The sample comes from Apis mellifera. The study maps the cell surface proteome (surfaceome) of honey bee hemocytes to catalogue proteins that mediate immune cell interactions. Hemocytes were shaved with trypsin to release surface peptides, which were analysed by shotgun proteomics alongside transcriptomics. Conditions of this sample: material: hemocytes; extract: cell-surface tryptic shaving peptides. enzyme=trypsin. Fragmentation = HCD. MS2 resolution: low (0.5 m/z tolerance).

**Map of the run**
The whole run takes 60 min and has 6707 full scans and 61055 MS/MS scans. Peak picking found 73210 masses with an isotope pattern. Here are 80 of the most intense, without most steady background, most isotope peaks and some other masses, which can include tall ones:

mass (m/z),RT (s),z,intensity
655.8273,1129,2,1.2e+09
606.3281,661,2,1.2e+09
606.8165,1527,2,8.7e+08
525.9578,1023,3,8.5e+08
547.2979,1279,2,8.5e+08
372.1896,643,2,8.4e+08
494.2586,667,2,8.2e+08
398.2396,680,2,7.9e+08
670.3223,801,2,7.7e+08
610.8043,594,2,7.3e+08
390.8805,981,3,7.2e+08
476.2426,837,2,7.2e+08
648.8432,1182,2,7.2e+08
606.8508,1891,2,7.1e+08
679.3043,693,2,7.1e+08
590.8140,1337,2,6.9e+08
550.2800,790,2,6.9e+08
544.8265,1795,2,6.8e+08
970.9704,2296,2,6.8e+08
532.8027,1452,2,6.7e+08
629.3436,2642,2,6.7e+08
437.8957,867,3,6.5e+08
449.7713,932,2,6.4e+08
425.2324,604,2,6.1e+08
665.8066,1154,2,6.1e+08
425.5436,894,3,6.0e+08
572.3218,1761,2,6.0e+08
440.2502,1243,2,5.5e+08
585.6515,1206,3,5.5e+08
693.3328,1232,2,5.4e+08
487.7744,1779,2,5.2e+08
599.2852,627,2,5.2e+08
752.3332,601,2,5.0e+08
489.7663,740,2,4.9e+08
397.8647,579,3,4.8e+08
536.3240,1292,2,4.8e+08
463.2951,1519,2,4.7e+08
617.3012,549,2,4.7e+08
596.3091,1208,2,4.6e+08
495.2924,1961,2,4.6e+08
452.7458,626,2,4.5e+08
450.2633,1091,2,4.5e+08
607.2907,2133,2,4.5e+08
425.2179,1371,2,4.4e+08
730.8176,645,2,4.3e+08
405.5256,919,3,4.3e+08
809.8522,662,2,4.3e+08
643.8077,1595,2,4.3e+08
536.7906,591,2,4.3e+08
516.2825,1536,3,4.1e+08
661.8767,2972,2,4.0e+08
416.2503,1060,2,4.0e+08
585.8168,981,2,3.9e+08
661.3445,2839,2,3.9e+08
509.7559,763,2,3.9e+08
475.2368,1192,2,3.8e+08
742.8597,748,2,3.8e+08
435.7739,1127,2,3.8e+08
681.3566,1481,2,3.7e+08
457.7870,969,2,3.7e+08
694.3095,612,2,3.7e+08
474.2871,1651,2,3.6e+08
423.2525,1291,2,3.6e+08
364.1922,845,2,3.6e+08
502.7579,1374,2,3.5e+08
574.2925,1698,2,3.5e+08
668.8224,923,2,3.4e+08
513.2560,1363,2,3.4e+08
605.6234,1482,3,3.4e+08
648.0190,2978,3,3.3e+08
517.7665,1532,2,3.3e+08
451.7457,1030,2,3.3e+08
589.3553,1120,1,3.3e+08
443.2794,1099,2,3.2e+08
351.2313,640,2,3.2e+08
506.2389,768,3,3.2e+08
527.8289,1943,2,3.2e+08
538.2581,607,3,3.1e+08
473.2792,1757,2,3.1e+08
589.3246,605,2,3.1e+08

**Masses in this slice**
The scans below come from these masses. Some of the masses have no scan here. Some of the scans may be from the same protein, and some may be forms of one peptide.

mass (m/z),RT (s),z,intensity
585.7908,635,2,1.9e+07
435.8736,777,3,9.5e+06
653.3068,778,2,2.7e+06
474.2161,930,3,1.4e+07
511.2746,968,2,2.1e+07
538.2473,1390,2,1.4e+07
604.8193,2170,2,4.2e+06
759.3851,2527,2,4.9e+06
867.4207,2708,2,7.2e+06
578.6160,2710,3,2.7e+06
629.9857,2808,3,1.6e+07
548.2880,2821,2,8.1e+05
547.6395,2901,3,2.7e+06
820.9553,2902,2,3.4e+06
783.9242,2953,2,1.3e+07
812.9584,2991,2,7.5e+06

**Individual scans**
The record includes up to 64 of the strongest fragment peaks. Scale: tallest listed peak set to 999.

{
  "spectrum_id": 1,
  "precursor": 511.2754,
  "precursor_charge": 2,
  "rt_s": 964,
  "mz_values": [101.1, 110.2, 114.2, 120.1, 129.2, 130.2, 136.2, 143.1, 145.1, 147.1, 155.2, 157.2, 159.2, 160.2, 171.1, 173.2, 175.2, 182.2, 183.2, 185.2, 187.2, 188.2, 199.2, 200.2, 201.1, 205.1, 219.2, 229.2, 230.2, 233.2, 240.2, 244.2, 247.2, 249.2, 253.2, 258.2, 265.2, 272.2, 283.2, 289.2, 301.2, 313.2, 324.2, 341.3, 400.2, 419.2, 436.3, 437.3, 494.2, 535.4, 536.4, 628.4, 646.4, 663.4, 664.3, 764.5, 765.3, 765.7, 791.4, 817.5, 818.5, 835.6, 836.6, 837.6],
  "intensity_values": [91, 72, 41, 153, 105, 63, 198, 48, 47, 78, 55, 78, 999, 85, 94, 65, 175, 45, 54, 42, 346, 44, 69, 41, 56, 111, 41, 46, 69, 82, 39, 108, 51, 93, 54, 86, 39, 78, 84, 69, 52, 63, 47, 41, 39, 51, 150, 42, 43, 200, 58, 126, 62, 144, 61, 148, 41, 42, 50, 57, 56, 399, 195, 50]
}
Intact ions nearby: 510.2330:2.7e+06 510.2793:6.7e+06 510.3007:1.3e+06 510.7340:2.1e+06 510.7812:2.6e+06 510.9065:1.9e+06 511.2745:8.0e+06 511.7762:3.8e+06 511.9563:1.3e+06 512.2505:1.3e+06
Proposed peptide: SVATQVFNR
Est. probability: 99%
Source protein: Phenoloxidase subunit A3 (406155, A0A8U1BYZ9)
Peak identities:
* 120.1 = immonium F
* 157.2 = y1-H2O
* 159.2 = a2
* 175.2 = y1
* 187.2 = b2
* 230.2 = a3
* 240.2 = b3-H2O
* 258.2 = b3
* 272.2 = y2-NH3
* 289.2 = y2
* 341.3 = b4-H2O
* 419.2 = y3-NH3
* 436.3 = y3
* 437.3 = y3 isotope
* 535.4 = y4
* 536.4 = y4 isotope
* 646.4 = y5-NH3
* 663.4 = y5
* 664.3 = y5 isotope
* 764.5 = y6
* 765.3 = y6 isotope
* 817.5 = y7-H2O
* 835.6 = y7
* 836.6 = y7 isotope

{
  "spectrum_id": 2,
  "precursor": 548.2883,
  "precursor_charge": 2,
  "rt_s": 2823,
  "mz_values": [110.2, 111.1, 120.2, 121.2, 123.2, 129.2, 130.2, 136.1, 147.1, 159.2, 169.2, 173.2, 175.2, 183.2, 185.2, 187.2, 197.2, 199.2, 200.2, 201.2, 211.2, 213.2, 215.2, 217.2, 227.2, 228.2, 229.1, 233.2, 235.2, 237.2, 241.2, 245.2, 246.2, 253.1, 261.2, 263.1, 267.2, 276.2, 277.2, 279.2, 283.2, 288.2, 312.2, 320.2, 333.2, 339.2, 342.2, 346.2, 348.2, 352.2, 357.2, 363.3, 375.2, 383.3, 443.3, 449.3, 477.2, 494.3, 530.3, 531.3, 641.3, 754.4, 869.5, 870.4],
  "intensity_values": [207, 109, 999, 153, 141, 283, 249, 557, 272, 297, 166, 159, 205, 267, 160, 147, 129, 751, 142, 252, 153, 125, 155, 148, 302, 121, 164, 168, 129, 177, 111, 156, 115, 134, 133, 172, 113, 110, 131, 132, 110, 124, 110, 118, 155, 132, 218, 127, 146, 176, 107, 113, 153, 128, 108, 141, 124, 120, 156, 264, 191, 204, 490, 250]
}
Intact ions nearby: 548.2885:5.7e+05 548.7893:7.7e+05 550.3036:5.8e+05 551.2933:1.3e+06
Proposed peptide: LIDIFMGMR
Est. probability: 99%
Source protein: Phenoloxidase subunit A3 (406155, A0A8U1BYZ9)
Peak identities:
* 120.2 = immonium F
* 175.2 = y1
* 199.2 = a2
* 227.2 = b2
* 288.2 = y2-H2O
* 342.2 = b3
* 346.2 = y3-NH3
* 363.3 = y3
* 477.2 = y4-NH3
* 494.3 = y4
* 641.3 = y5
* 754.4 = y6
* 869.5 = y7
* 870.4 = y7 isotope

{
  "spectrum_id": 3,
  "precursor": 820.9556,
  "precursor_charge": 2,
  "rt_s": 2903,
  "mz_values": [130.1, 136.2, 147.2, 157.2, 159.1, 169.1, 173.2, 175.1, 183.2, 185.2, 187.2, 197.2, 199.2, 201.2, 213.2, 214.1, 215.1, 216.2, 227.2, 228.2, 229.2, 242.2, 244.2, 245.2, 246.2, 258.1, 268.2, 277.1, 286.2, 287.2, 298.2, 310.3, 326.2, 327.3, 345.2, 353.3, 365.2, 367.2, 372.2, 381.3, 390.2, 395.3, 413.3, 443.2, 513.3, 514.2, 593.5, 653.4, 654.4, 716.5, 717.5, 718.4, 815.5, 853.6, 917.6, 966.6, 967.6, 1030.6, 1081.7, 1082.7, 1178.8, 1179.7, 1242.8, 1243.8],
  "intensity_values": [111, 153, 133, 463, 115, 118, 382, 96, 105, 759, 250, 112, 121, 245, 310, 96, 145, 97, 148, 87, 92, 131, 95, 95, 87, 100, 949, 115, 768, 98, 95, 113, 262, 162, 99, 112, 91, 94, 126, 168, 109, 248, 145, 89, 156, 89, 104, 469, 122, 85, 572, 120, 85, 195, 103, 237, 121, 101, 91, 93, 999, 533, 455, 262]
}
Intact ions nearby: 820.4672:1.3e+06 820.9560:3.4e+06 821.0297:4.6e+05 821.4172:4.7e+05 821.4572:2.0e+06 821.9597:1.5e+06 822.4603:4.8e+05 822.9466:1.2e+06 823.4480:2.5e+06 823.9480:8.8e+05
Proposed peptide: AITLPDLSIPM(ox)QLGR
Est. probability: 99%
Source protein: Phenoloxidase subunit A3 (406155, A0A8U1BYZ9)
Peak identities:
* 157.2 = a2
* 175.1 = y1
* 185.2 = b2
* 215.1 = y2-NH3
* 258.1 = a3
* 268.2 = b3-H2O
* 286.2 = b3
* 345.2 = y3
* 381.3 = b4-H2O
* 593.5 = b6-H2O
* 717.5 = y6
* 718.4 = y6 isotope
* 917.6 = y8
* 1030.6 = y9
* 1242.8 = y11
* 1243.8 = y11 isotope

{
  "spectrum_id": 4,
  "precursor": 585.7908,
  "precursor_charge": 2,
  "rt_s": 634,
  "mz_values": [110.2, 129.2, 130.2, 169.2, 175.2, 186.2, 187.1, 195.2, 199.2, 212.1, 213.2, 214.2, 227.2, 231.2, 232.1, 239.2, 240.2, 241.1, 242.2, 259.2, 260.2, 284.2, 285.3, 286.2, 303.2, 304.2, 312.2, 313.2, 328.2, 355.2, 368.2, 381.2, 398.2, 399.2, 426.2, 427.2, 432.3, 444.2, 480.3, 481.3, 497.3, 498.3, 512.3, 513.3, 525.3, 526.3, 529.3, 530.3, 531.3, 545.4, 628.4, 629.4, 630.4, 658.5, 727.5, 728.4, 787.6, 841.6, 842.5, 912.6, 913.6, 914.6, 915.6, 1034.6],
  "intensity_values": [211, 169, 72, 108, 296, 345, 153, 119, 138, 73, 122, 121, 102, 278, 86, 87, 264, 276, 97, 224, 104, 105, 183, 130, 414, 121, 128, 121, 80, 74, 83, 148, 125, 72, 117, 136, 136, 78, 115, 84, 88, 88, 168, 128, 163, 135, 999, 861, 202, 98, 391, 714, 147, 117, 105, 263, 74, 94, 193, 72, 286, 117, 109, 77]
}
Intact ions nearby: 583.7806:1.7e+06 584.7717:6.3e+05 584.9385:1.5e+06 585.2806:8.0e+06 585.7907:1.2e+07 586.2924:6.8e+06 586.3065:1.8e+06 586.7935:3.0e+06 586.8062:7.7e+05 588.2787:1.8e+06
Proposed peptide: EEANVVPEGAR
Est. probability: 99%
Source protein: Phenoloxidase subunit A3 (406155, A0A8U1BYZ9)
Peak identities:
* 175.2 = y1
* 231.2 = a2
* 241.1 = b2-H2O
* 259.2 = b2
* 285.3 = y3-H2O
* 303.2 = y3
* 312.2 = b3-H2O
* 355.2 = y7-H2O(2+)
* 426.2 = b4-H2O
* 427.2 = b4-NH3
* 432.3 = y4
* 444.2 = b4
* 512.3 = y5-NH3 or y10-H2O(2+)
* 525.3 = b5-H2O
* 529.3 = y5
* 628.4 = y6
* 727.5 = y7
* 841.6 = y8
* 912.6 = y9

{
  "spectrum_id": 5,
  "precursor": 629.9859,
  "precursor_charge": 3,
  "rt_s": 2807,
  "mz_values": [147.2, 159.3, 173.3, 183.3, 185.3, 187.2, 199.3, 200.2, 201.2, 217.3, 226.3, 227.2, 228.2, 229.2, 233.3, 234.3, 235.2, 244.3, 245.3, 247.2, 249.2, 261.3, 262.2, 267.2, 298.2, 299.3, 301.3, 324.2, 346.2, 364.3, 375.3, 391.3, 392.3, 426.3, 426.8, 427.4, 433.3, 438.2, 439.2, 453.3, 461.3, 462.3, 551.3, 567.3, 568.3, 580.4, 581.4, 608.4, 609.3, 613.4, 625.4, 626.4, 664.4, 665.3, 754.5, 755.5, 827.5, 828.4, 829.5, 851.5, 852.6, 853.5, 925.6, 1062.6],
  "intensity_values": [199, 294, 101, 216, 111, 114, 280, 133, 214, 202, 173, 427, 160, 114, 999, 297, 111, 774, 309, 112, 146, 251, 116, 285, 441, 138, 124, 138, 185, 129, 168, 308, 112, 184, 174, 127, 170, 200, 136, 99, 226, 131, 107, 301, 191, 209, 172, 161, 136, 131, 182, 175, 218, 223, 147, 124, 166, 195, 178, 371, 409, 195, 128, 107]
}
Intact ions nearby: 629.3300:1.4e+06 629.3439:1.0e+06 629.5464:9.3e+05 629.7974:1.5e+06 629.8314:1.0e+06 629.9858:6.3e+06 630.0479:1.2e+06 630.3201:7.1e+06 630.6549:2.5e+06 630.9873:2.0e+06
Proposed peptide: FINWHEPIPEAYFPK
Est. probability: 99%
Source protein: Phenoloxidase subunit A3 (406155, A0A8U1BYZ9)
Peak identities:
* 147.2 = y1
* 159.3 = immonium W
* 226.3 = y2-H2O
* 227.2 = y2-NH3
* 233.3 = a2
* 244.3 = y2
* 261.3 = b2
* 375.3 = b3
* 391.3 = y3
* 392.3 = y3 isotope
* 426.3 = y7(2+)
* 608.4 = y5-NH3
* 625.4 = y5
* 664.4 = y11(2+)
* 754.5 = y6
* 827.5 = b6
* 851.5 = y7

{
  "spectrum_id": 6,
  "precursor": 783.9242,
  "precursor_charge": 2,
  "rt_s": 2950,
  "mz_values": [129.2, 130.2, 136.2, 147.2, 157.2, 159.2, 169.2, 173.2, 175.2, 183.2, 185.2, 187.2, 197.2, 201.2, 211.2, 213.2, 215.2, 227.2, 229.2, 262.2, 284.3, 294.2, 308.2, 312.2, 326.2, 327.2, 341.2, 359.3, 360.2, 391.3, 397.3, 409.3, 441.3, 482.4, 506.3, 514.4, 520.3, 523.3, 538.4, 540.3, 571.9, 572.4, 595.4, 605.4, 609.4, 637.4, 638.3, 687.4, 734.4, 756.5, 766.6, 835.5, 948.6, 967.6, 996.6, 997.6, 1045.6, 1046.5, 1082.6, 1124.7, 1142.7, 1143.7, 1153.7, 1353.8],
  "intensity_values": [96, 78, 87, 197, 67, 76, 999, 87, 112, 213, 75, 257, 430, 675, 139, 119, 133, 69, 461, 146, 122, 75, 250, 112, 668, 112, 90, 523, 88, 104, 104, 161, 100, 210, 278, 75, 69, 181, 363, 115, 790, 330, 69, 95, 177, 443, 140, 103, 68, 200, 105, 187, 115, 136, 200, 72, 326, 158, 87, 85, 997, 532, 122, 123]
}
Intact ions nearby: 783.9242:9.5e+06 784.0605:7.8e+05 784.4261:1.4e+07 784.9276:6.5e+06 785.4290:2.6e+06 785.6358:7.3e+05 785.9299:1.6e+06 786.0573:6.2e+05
Proposed peptide: DLPVPPLTEVFPDK
Est. probability: 99%
Source protein: Phenoloxidase subunit A3 (406155, A0A8U1BYZ9)
Peak identities:
* 129.2 = y1-H2O
* 147.2 = y1
* 201.2 = a2
* 211.2 = b2-H2O
* 229.2 = b2
* 262.2 = y2
* 308.2 = b3-H2O
* 326.2 = b3
* 341.2 = y3-H2O
* 359.3 = y3
* 360.2 = y3 isotope
* 397.3 = a4
* 506.3 = y4
* 514.4 = y9-H2O(2+)
* 523.3 = y9(2+)
* 571.9 = y10(2+)
* 605.4 = y5
* 734.4 = y6
* 835.5 = y7
* 948.6 = y8
* 1045.6 = y9
* 1046.5 = y9 isotope
* 1124.7 = y10-H2O
* 1142.7 = y10
* 1143.7 = y10 isotope

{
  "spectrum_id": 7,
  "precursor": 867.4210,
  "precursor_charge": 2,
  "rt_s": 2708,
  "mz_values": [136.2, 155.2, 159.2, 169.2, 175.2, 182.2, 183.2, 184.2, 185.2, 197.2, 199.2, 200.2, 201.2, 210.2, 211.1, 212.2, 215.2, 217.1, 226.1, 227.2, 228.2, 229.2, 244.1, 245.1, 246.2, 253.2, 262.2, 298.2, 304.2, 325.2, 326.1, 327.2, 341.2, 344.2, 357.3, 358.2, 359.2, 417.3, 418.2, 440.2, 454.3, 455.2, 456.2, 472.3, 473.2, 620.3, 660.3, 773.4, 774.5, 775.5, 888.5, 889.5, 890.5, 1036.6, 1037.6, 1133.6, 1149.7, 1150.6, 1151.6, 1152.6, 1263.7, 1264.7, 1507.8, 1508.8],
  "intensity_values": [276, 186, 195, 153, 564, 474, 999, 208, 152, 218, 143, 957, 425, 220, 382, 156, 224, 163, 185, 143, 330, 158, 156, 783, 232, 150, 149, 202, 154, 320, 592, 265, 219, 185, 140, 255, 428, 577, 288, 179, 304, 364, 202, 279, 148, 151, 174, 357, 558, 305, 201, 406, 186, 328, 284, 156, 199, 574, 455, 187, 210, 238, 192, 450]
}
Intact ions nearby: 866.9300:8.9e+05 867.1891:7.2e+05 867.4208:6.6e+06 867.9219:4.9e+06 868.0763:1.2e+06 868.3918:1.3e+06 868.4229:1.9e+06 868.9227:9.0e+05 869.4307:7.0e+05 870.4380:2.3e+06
Proposed peptide: QVDELNFDIQDLER
Est. probability: 99%
Source protein: Phenoloxidase subunit A3 (406155, A0A8U1BYZ9)
Peak identities:
* 175.2 = y1
* 200.2 = a2
* 210.2 = b2-H2O
* 211.1 = b2-NH3
* 228.2 = b2
* 304.2 = y2
* 325.2 = b3-H2O
* 326.1 = b3-NH3
* 417.3 = y3
* 454.3 = b4-H2O
* 455.2 = b4-NH3
* 472.3 = b4
* 660.3 = y5
* 773.4 = y6
* 888.5 = y7
* 1149.7 = y9

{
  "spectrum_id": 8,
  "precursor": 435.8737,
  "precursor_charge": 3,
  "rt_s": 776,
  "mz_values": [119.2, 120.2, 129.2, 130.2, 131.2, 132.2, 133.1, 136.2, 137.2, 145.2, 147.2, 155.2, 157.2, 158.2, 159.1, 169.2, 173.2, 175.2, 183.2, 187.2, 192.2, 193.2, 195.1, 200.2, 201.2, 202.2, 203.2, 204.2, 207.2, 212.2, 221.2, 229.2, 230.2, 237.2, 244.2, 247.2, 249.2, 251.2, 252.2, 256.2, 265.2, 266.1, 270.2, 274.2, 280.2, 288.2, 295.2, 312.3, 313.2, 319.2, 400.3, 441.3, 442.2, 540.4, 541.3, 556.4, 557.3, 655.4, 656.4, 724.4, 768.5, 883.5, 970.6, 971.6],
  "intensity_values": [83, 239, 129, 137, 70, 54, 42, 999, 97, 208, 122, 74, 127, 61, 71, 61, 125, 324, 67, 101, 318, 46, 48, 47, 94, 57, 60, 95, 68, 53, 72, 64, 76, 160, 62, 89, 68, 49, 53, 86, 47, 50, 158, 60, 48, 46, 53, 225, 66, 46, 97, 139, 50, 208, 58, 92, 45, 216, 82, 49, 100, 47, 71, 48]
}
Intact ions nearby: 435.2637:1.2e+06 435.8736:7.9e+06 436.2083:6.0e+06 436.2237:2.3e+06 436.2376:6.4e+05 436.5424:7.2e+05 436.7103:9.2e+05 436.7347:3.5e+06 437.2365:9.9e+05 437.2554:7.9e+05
Proposed peptide: YTASDLDVEHR
Est. probability: 99%
Source protein: Phenoloxidase subunit A3 (406155, A0A8U1BYZ9)
Peak identities:
* 136.2 = immonium Y
* 157.2 = y1-H2O
* 175.2 = y1
* 221.2 = y3(2+)
* 237.2 = a2
* 247.2 = b2-H2O
* 265.2 = b2
* 312.3 = y2
* 441.3 = y3
* 540.4 = y4
* 541.3 = y4 isotope
* 655.4 = y5
* 656.4 = y5 isotope
* 768.5 = y6
* 883.5 = y7
* 970.6 = y8
* 971.6 = y8 isotope

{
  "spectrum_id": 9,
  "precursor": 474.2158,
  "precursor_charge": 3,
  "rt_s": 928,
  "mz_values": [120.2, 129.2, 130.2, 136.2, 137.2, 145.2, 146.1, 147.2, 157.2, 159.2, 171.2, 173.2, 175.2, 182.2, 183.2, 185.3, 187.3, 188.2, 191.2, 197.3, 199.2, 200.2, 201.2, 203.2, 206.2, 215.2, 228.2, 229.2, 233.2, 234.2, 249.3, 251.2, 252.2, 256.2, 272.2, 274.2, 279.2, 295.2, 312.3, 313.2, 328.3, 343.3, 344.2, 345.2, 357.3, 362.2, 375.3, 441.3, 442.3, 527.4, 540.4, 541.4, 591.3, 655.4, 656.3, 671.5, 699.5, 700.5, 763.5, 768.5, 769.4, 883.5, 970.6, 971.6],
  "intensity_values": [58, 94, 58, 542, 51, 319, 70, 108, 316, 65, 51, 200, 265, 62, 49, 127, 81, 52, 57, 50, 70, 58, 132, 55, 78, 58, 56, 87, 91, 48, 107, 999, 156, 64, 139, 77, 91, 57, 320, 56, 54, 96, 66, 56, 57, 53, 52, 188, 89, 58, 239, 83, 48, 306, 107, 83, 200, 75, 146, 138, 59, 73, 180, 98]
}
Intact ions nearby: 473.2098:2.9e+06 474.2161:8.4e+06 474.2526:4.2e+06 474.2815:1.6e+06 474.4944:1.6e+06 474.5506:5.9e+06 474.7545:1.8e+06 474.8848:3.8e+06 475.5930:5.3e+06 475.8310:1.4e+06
Relative to scan 8, this peptide measures about 115.03 Da heavier. The peaks in common include that scan's y1, y2, y3, y4, y5, y6, y7 and y8.
Proposed peptide: DYTASDLDVEHR
Est. probability: 99%
Source protein: Phenoloxidase subunit A3 (406155, A0A8U1BYZ9)
Peak identities:
* 136.2 = immonium Y
* 157.2 = y1-H2O
* 175.2 = y1
* 251.2 = a2
* 279.2 = b2
* 312.3 = y2
* 328.3 = y5(2+)
* 362.2 = b3-H2O
* 441.3 = y3
* 540.4 = y4
* 541.4 = y4 isotope
* 655.4 = y5
* 656.3 = y5 isotope
* 768.5 = y6
* 769.4 = y6 isotope
* 883.5 = y7
* 970.6 = y8
* 971.6 = y8 isotope

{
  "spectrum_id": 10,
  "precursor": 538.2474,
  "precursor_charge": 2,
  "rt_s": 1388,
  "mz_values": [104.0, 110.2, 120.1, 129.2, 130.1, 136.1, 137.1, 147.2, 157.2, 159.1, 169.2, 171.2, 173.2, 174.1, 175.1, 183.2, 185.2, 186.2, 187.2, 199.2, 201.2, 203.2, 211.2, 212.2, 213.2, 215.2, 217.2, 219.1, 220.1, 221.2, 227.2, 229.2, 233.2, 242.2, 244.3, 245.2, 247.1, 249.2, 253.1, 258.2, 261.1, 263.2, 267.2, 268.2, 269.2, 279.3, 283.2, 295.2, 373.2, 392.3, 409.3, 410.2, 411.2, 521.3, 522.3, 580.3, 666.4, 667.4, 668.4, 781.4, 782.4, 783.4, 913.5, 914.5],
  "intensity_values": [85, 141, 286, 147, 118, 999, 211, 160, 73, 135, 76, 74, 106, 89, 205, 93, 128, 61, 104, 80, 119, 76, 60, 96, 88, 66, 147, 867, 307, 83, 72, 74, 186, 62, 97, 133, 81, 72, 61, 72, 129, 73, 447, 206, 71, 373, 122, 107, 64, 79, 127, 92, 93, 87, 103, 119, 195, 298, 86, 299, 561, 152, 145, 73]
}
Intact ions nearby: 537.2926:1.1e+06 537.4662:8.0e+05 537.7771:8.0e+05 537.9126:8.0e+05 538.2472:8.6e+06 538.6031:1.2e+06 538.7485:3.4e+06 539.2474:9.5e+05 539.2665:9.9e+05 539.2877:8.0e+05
Proposed peptide: YMDSGIFSR
Est. probability: 95%
Source protein: Phenoloxidase subunit A3 (406155, A0A8U1BYZ9)
Peak identities:
* 104.0 = immonium M
* 120.1 = immonium F
* 157.2 = y1-H2O
* 175.1 = y1
* 245.2 = y2-NH3
* 267.2 = a2
* 295.2 = b2
* 409.3 = y3
* 410.2 = b3
* 522.3 = y4
* 666.4 = y6
* 667.4 = b6
* 668.4 = b6 isotope
* 781.4 = y7

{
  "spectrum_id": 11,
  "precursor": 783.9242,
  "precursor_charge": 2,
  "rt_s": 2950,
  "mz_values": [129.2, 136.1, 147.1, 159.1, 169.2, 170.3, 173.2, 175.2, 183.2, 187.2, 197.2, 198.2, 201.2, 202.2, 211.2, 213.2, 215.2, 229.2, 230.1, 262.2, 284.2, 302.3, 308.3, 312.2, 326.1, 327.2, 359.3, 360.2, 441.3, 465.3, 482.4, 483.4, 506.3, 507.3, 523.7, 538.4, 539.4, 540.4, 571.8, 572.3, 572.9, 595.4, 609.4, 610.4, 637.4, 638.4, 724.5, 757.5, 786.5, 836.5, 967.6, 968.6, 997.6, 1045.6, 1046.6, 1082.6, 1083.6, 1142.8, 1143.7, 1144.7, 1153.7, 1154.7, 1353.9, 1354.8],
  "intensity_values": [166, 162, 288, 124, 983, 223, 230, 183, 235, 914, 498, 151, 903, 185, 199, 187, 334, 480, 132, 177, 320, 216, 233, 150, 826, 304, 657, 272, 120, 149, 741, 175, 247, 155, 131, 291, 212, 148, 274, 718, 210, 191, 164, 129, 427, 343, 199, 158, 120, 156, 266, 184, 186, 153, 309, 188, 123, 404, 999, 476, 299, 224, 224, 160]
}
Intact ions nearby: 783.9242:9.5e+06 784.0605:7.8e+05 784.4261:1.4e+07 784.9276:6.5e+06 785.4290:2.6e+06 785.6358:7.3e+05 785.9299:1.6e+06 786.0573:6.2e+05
The same precursor as scan 6 and at about the same time. Recurring here: that scan's b3, y1, y2, y3, y4, y9, y10 and y10(2+).
Proposed peptide: DLPVPPLTEVFPDK
Est. probability: 99%
Source protein: Phenoloxidase subunit A3 (406155, A0A8U1BYZ9)
Peak identities:
* 129.2 = y1-H2O
* 147.1 = y1
* 201.2 = a2
* 211.2 = b2-H2O
* 229.2 = b2
* 262.2 = y2
* 308.3 = b3-H2O
* 326.1 = b3
* 359.3 = y3
* 506.3 = y4
* 571.8 = y10(2+)
* 1045.6 = y9
* 1142.8 = y10

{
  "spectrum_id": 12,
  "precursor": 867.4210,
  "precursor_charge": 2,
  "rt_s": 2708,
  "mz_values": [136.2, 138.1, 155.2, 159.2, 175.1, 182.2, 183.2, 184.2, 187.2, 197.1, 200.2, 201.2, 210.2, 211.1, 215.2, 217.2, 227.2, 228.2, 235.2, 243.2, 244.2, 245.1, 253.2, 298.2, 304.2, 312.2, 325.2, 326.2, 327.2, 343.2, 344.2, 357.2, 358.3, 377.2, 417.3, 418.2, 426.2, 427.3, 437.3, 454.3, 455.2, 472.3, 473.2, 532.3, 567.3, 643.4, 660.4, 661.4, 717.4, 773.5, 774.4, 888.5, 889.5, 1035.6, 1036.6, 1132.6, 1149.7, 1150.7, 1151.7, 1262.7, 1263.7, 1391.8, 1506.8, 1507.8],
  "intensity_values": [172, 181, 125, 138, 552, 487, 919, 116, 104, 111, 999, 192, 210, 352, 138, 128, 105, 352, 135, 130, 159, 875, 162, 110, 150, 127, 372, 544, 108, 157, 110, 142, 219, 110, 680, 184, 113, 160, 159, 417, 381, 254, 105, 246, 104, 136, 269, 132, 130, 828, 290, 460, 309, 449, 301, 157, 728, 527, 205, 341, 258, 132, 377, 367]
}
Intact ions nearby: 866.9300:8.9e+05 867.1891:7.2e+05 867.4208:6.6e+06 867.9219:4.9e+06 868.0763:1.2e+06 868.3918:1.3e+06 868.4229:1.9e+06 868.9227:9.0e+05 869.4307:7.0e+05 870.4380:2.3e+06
The same precursor as scan 7 and at about the same time. Recurring here: scan 7's b4, y1, y2, y3, y5, y6, y7 and y9.
Proposed peptide: QVDELNFDIQDLER
Est. probability: 99%
Source protein: Phenoloxidase subunit A3 (406155, A0A8U1BYZ9)
Peak identities:
* 175.1 = y1
* 200.2 = a2
* 210.2 = b2-H2O
* 211.1 = b2-NH3
* 228.2 = b2
* 304.2 = y2
* 325.2 = b3-H2O
* 326.2 = b3-NH3
* 343.2 = b3
* 417.3 = y3
* 418.2 = y3 isotope
* 454.3 = b4-H2O
* 472.3 = b4
* 473.2 = b4 isotope
* 532.3 = y4
* 567.3 = b5-H2O
* 643.4 = y5-NH3
* 660.4 = y5
* 661.4 = y5 isotope
* 773.5 = y6
* 774.4 = y6 isotope
* 888.5 = y7
* 889.5 = y7 isotope
* 1035.6 = y8
* 1036.6 = y8 isotope
* 1132.6 = y9-NH3
* 1149.7 = y9
* 1150.7 = y9 isotope
* 1262.7 = y10
* 1263.7 = y10 isotope
* 1391.8 = y11
* 1506.8 = y12
* 1507.8 = y12 isotope

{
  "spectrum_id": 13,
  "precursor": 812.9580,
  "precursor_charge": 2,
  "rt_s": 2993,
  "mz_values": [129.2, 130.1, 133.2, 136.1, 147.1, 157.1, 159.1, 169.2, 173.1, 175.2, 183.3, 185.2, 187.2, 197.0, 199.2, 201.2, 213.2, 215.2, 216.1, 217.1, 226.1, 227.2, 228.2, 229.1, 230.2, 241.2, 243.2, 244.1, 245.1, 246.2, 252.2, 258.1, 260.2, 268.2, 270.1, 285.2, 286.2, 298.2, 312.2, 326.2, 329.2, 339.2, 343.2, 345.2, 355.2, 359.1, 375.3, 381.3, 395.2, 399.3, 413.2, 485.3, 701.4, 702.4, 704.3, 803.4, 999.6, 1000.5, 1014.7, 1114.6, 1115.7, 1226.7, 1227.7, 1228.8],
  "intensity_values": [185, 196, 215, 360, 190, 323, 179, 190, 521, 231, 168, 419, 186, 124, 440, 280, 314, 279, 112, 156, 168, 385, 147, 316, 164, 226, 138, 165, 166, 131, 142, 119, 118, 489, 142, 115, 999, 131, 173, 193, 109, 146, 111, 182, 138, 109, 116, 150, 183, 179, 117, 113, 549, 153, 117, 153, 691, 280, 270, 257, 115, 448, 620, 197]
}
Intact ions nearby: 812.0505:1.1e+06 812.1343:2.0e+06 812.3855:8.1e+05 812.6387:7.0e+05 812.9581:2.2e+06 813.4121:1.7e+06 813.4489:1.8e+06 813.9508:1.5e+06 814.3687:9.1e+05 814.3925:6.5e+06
Compared with scan 3, the neutral mass is about 16.00 Da lighter. Shared peaks include scan 3's b2, b3, y1 and y3. Shifted by that mass: that scan's y6 to 701.4, y9 to 1014.7, y11 to 1226.7.
Proposed peptide: AITLPDLSIPMQLGR
Est. probability: 99%
Source protein: Phenoloxidase subunit A3 (406155, A0A8U1BYZ9)
Peak identities:
* 157.1 = a2 or y1-H2O
* 175.2 = y1
* 185.2 = b2
* 215.2 = y2-NH3
* 268.2 = b3-H2O
* 286.2 = b3
* 345.2 = y3
* 381.3 = b4-H2O
* 399.3 = b4
* 701.4 = y6
* 702.4 = y6 isotope
* 1014.7 = y9
* 1226.7 = y11

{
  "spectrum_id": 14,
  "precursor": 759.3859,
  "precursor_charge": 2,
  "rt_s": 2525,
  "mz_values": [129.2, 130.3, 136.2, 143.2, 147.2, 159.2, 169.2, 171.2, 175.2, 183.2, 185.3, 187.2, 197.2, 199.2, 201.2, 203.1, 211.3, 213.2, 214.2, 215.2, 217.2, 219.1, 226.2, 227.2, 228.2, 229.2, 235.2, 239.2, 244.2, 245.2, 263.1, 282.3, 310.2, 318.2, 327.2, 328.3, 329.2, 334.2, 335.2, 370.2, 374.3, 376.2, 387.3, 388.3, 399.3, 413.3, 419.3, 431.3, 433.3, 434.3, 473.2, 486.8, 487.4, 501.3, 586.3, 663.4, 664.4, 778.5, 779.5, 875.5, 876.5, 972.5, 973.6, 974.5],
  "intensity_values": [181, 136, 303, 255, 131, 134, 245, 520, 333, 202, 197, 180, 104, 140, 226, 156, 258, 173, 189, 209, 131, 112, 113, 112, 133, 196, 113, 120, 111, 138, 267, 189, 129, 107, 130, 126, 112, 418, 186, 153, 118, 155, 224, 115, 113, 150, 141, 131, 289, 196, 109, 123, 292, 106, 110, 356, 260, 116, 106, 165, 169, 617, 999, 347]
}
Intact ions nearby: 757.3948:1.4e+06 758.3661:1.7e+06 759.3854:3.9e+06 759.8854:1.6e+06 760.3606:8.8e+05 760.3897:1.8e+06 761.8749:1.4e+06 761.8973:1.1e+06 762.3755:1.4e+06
Proposed peptide: VAFDIPPDYLPDR
Est. probability: 99%
Source protein: Phenoloxidase subunit A3 (406155, A0A8U1BYZ9)
Peak identities:
* 136.2 = immonium Y
* 143.2 = a2
* 171.2 = b2
* 175.2 = y1
* 318.2 = b3
* 370.2 = y3-NH3
* 387.3 = y3
* 433.3 = b4
* 486.8 = y8(2+)
* 663.4 = y5
* 778.5 = y6
* 875.5 = y7
* 972.5 = y8

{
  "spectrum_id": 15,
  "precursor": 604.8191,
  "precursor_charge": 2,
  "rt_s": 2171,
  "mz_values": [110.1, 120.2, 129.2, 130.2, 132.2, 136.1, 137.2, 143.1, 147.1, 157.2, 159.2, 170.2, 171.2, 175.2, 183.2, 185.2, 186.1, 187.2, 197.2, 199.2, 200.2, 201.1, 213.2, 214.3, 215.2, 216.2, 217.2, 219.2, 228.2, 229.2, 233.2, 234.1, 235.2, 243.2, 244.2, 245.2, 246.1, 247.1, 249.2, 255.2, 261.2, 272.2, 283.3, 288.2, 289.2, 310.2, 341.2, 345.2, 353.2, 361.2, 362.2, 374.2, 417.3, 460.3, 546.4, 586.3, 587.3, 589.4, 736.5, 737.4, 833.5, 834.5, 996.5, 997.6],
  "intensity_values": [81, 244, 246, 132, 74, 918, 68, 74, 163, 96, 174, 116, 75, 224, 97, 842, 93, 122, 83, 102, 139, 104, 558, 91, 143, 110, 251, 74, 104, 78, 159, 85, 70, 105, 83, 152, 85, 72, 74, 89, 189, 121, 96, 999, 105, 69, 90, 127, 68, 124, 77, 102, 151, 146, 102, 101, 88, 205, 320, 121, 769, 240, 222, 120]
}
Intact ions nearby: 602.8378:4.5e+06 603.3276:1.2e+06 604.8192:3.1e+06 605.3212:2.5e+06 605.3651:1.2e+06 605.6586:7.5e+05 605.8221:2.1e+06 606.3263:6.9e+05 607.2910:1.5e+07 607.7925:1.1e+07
Proposed peptide: LVYPFEGDIR
Est. probability: 99%
Source protein: Phenoloxidase subunit A3 (406155, A0A8U1BYZ9)
Peak identities:
* 120.2 = immonium F
* 136.1 = immonium Y
* 157.2 = y1-H2O
* 175.2 = y1
* 185.2 = a2
* 213.2 = b2
* 288.2 = y2
* 417.3 = y7(2+)
* 460.3 = y4
* 589.4 = y5
* 736.5 = y6
* 737.4 = y6 isotope
* 833.5 = y7
* 834.5 = y7 isotope
* 996.5 = y8
* 997.6 = y8 isotope

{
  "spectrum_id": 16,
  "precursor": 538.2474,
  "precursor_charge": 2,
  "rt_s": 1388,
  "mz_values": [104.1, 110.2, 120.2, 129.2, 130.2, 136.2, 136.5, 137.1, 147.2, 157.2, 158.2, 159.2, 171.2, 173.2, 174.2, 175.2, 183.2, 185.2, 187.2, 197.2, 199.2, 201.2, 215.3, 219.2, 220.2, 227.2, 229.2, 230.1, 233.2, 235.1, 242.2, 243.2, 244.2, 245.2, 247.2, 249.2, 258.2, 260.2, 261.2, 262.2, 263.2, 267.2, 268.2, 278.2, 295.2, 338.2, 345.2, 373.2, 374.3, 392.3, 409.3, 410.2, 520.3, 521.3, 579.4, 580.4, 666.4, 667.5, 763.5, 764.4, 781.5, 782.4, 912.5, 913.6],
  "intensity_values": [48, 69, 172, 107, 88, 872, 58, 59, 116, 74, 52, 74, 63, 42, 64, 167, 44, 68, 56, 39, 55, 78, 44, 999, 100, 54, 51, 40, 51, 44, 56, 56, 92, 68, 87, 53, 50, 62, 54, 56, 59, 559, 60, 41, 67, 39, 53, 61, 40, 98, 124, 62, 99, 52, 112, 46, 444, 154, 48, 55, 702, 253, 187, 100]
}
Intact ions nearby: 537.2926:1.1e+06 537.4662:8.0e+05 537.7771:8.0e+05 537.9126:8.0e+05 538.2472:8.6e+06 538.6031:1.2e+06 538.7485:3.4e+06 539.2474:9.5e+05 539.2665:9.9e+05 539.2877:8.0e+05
The same precursor as scan 10 and at about the same time. Shared peaks include that scan's b2, b3, y1, y3, y6 and y7.
Proposed peptide: YMDSGIFSR
Est. probability: 99%
Source protein: Phenoloxidase subunit A3 (406155, A0A8U1BYZ9)
Peak identities:
* 104.1 = immonium M
* 120.2 = immonium F
* 157.2 = y1-H2O
* 175.2 = y1
* 244.2 = y2-H2O
* 262.2 = y2
* 267.2 = a2
* 295.2 = b2
* 392.3 = y3-NH3 or b3-H2O
* 409.3 = y3
* 410.2 = b3
* 579.4 = y5
* 580.4 = y5 isotope
* 666.4 = y6
* 763.5 = y7-H2O
* 764.4 = y7-NH3
* 781.5 = y7
* 782.4 = y7 isotope
* 912.5 = y8
* 913.6 = y8 isotope

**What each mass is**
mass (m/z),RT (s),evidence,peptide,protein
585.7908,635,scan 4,EEANVVPEGAR,Phenoloxidase subunit A3 (A0A8U1BYZ9)
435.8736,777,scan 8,YTASDLDVEHR,Phenoloxidase subunit A3 (A0A8U1BYZ9)
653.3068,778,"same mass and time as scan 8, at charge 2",YTASDLDVEHR,Phenoloxidase subunit A3 (A0A8U1BYZ9)
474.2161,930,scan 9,DYTASDLDVEHR,Phenoloxidase subunit A3 (A0A8U1BYZ9)
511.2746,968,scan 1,SVATQVFNR,Phenoloxidase subunit A3 (A0A8U1BYZ9)
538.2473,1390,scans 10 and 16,YMDSGIFSR,Phenoloxidase subunit A3 (A0A8U1BYZ9)
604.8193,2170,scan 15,LVYPFEGDIR,Phenoloxidase subunit A3 (A0A8U1BYZ9)
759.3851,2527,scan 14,VAFDIPPDYLPDR,Phenoloxidase subunit A3 (A0A8U1BYZ9)
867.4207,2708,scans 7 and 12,QVDELNFDIQDLER,Phenoloxidase subunit A3 (A0A8U1BYZ9)
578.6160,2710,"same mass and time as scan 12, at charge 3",QVDELNFDIQDLER,Phenoloxidase subunit A3 (A0A8U1BYZ9)
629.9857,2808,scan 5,FINWHEPIPEAYFPK,Phenoloxidase subunit A3 (A0A8U1BYZ9)
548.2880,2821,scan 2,LIDIFMGMR,Phenoloxidase subunit A3 (A0A8U1BYZ9)
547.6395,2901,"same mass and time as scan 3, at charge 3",AITLPDLSIPM(ox)QLGR,Phenoloxidase subunit A3 (A0A8U1BYZ9)
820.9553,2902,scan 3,AITLPDLSIPM(ox)QLGR,Phenoloxidase subunit A3 (A0A8U1BYZ9)
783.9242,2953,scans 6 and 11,DLPVPPLTEVFPDK,Phenoloxidase subunit A3 (A0A8U1BYZ9)
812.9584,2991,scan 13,AITLPDLSIPMQLGR,Phenoloxidase subunit A3 (A0A8U1BYZ9)

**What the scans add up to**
- Scans 1, 2, 3, 4, 5, 6, 7, 8, 9, 10, 11, 12, 13, 14, 15 and 16: 12 peptides of Phenoloxidase subunit A3 (406155, A0A8U1BYZ9). These scans cover residues 28-40, 43-51, 64-78, 96-104, 141-163, 166-176, 184-195, 214-223, 260-274 and 299-312 of its 693 residues.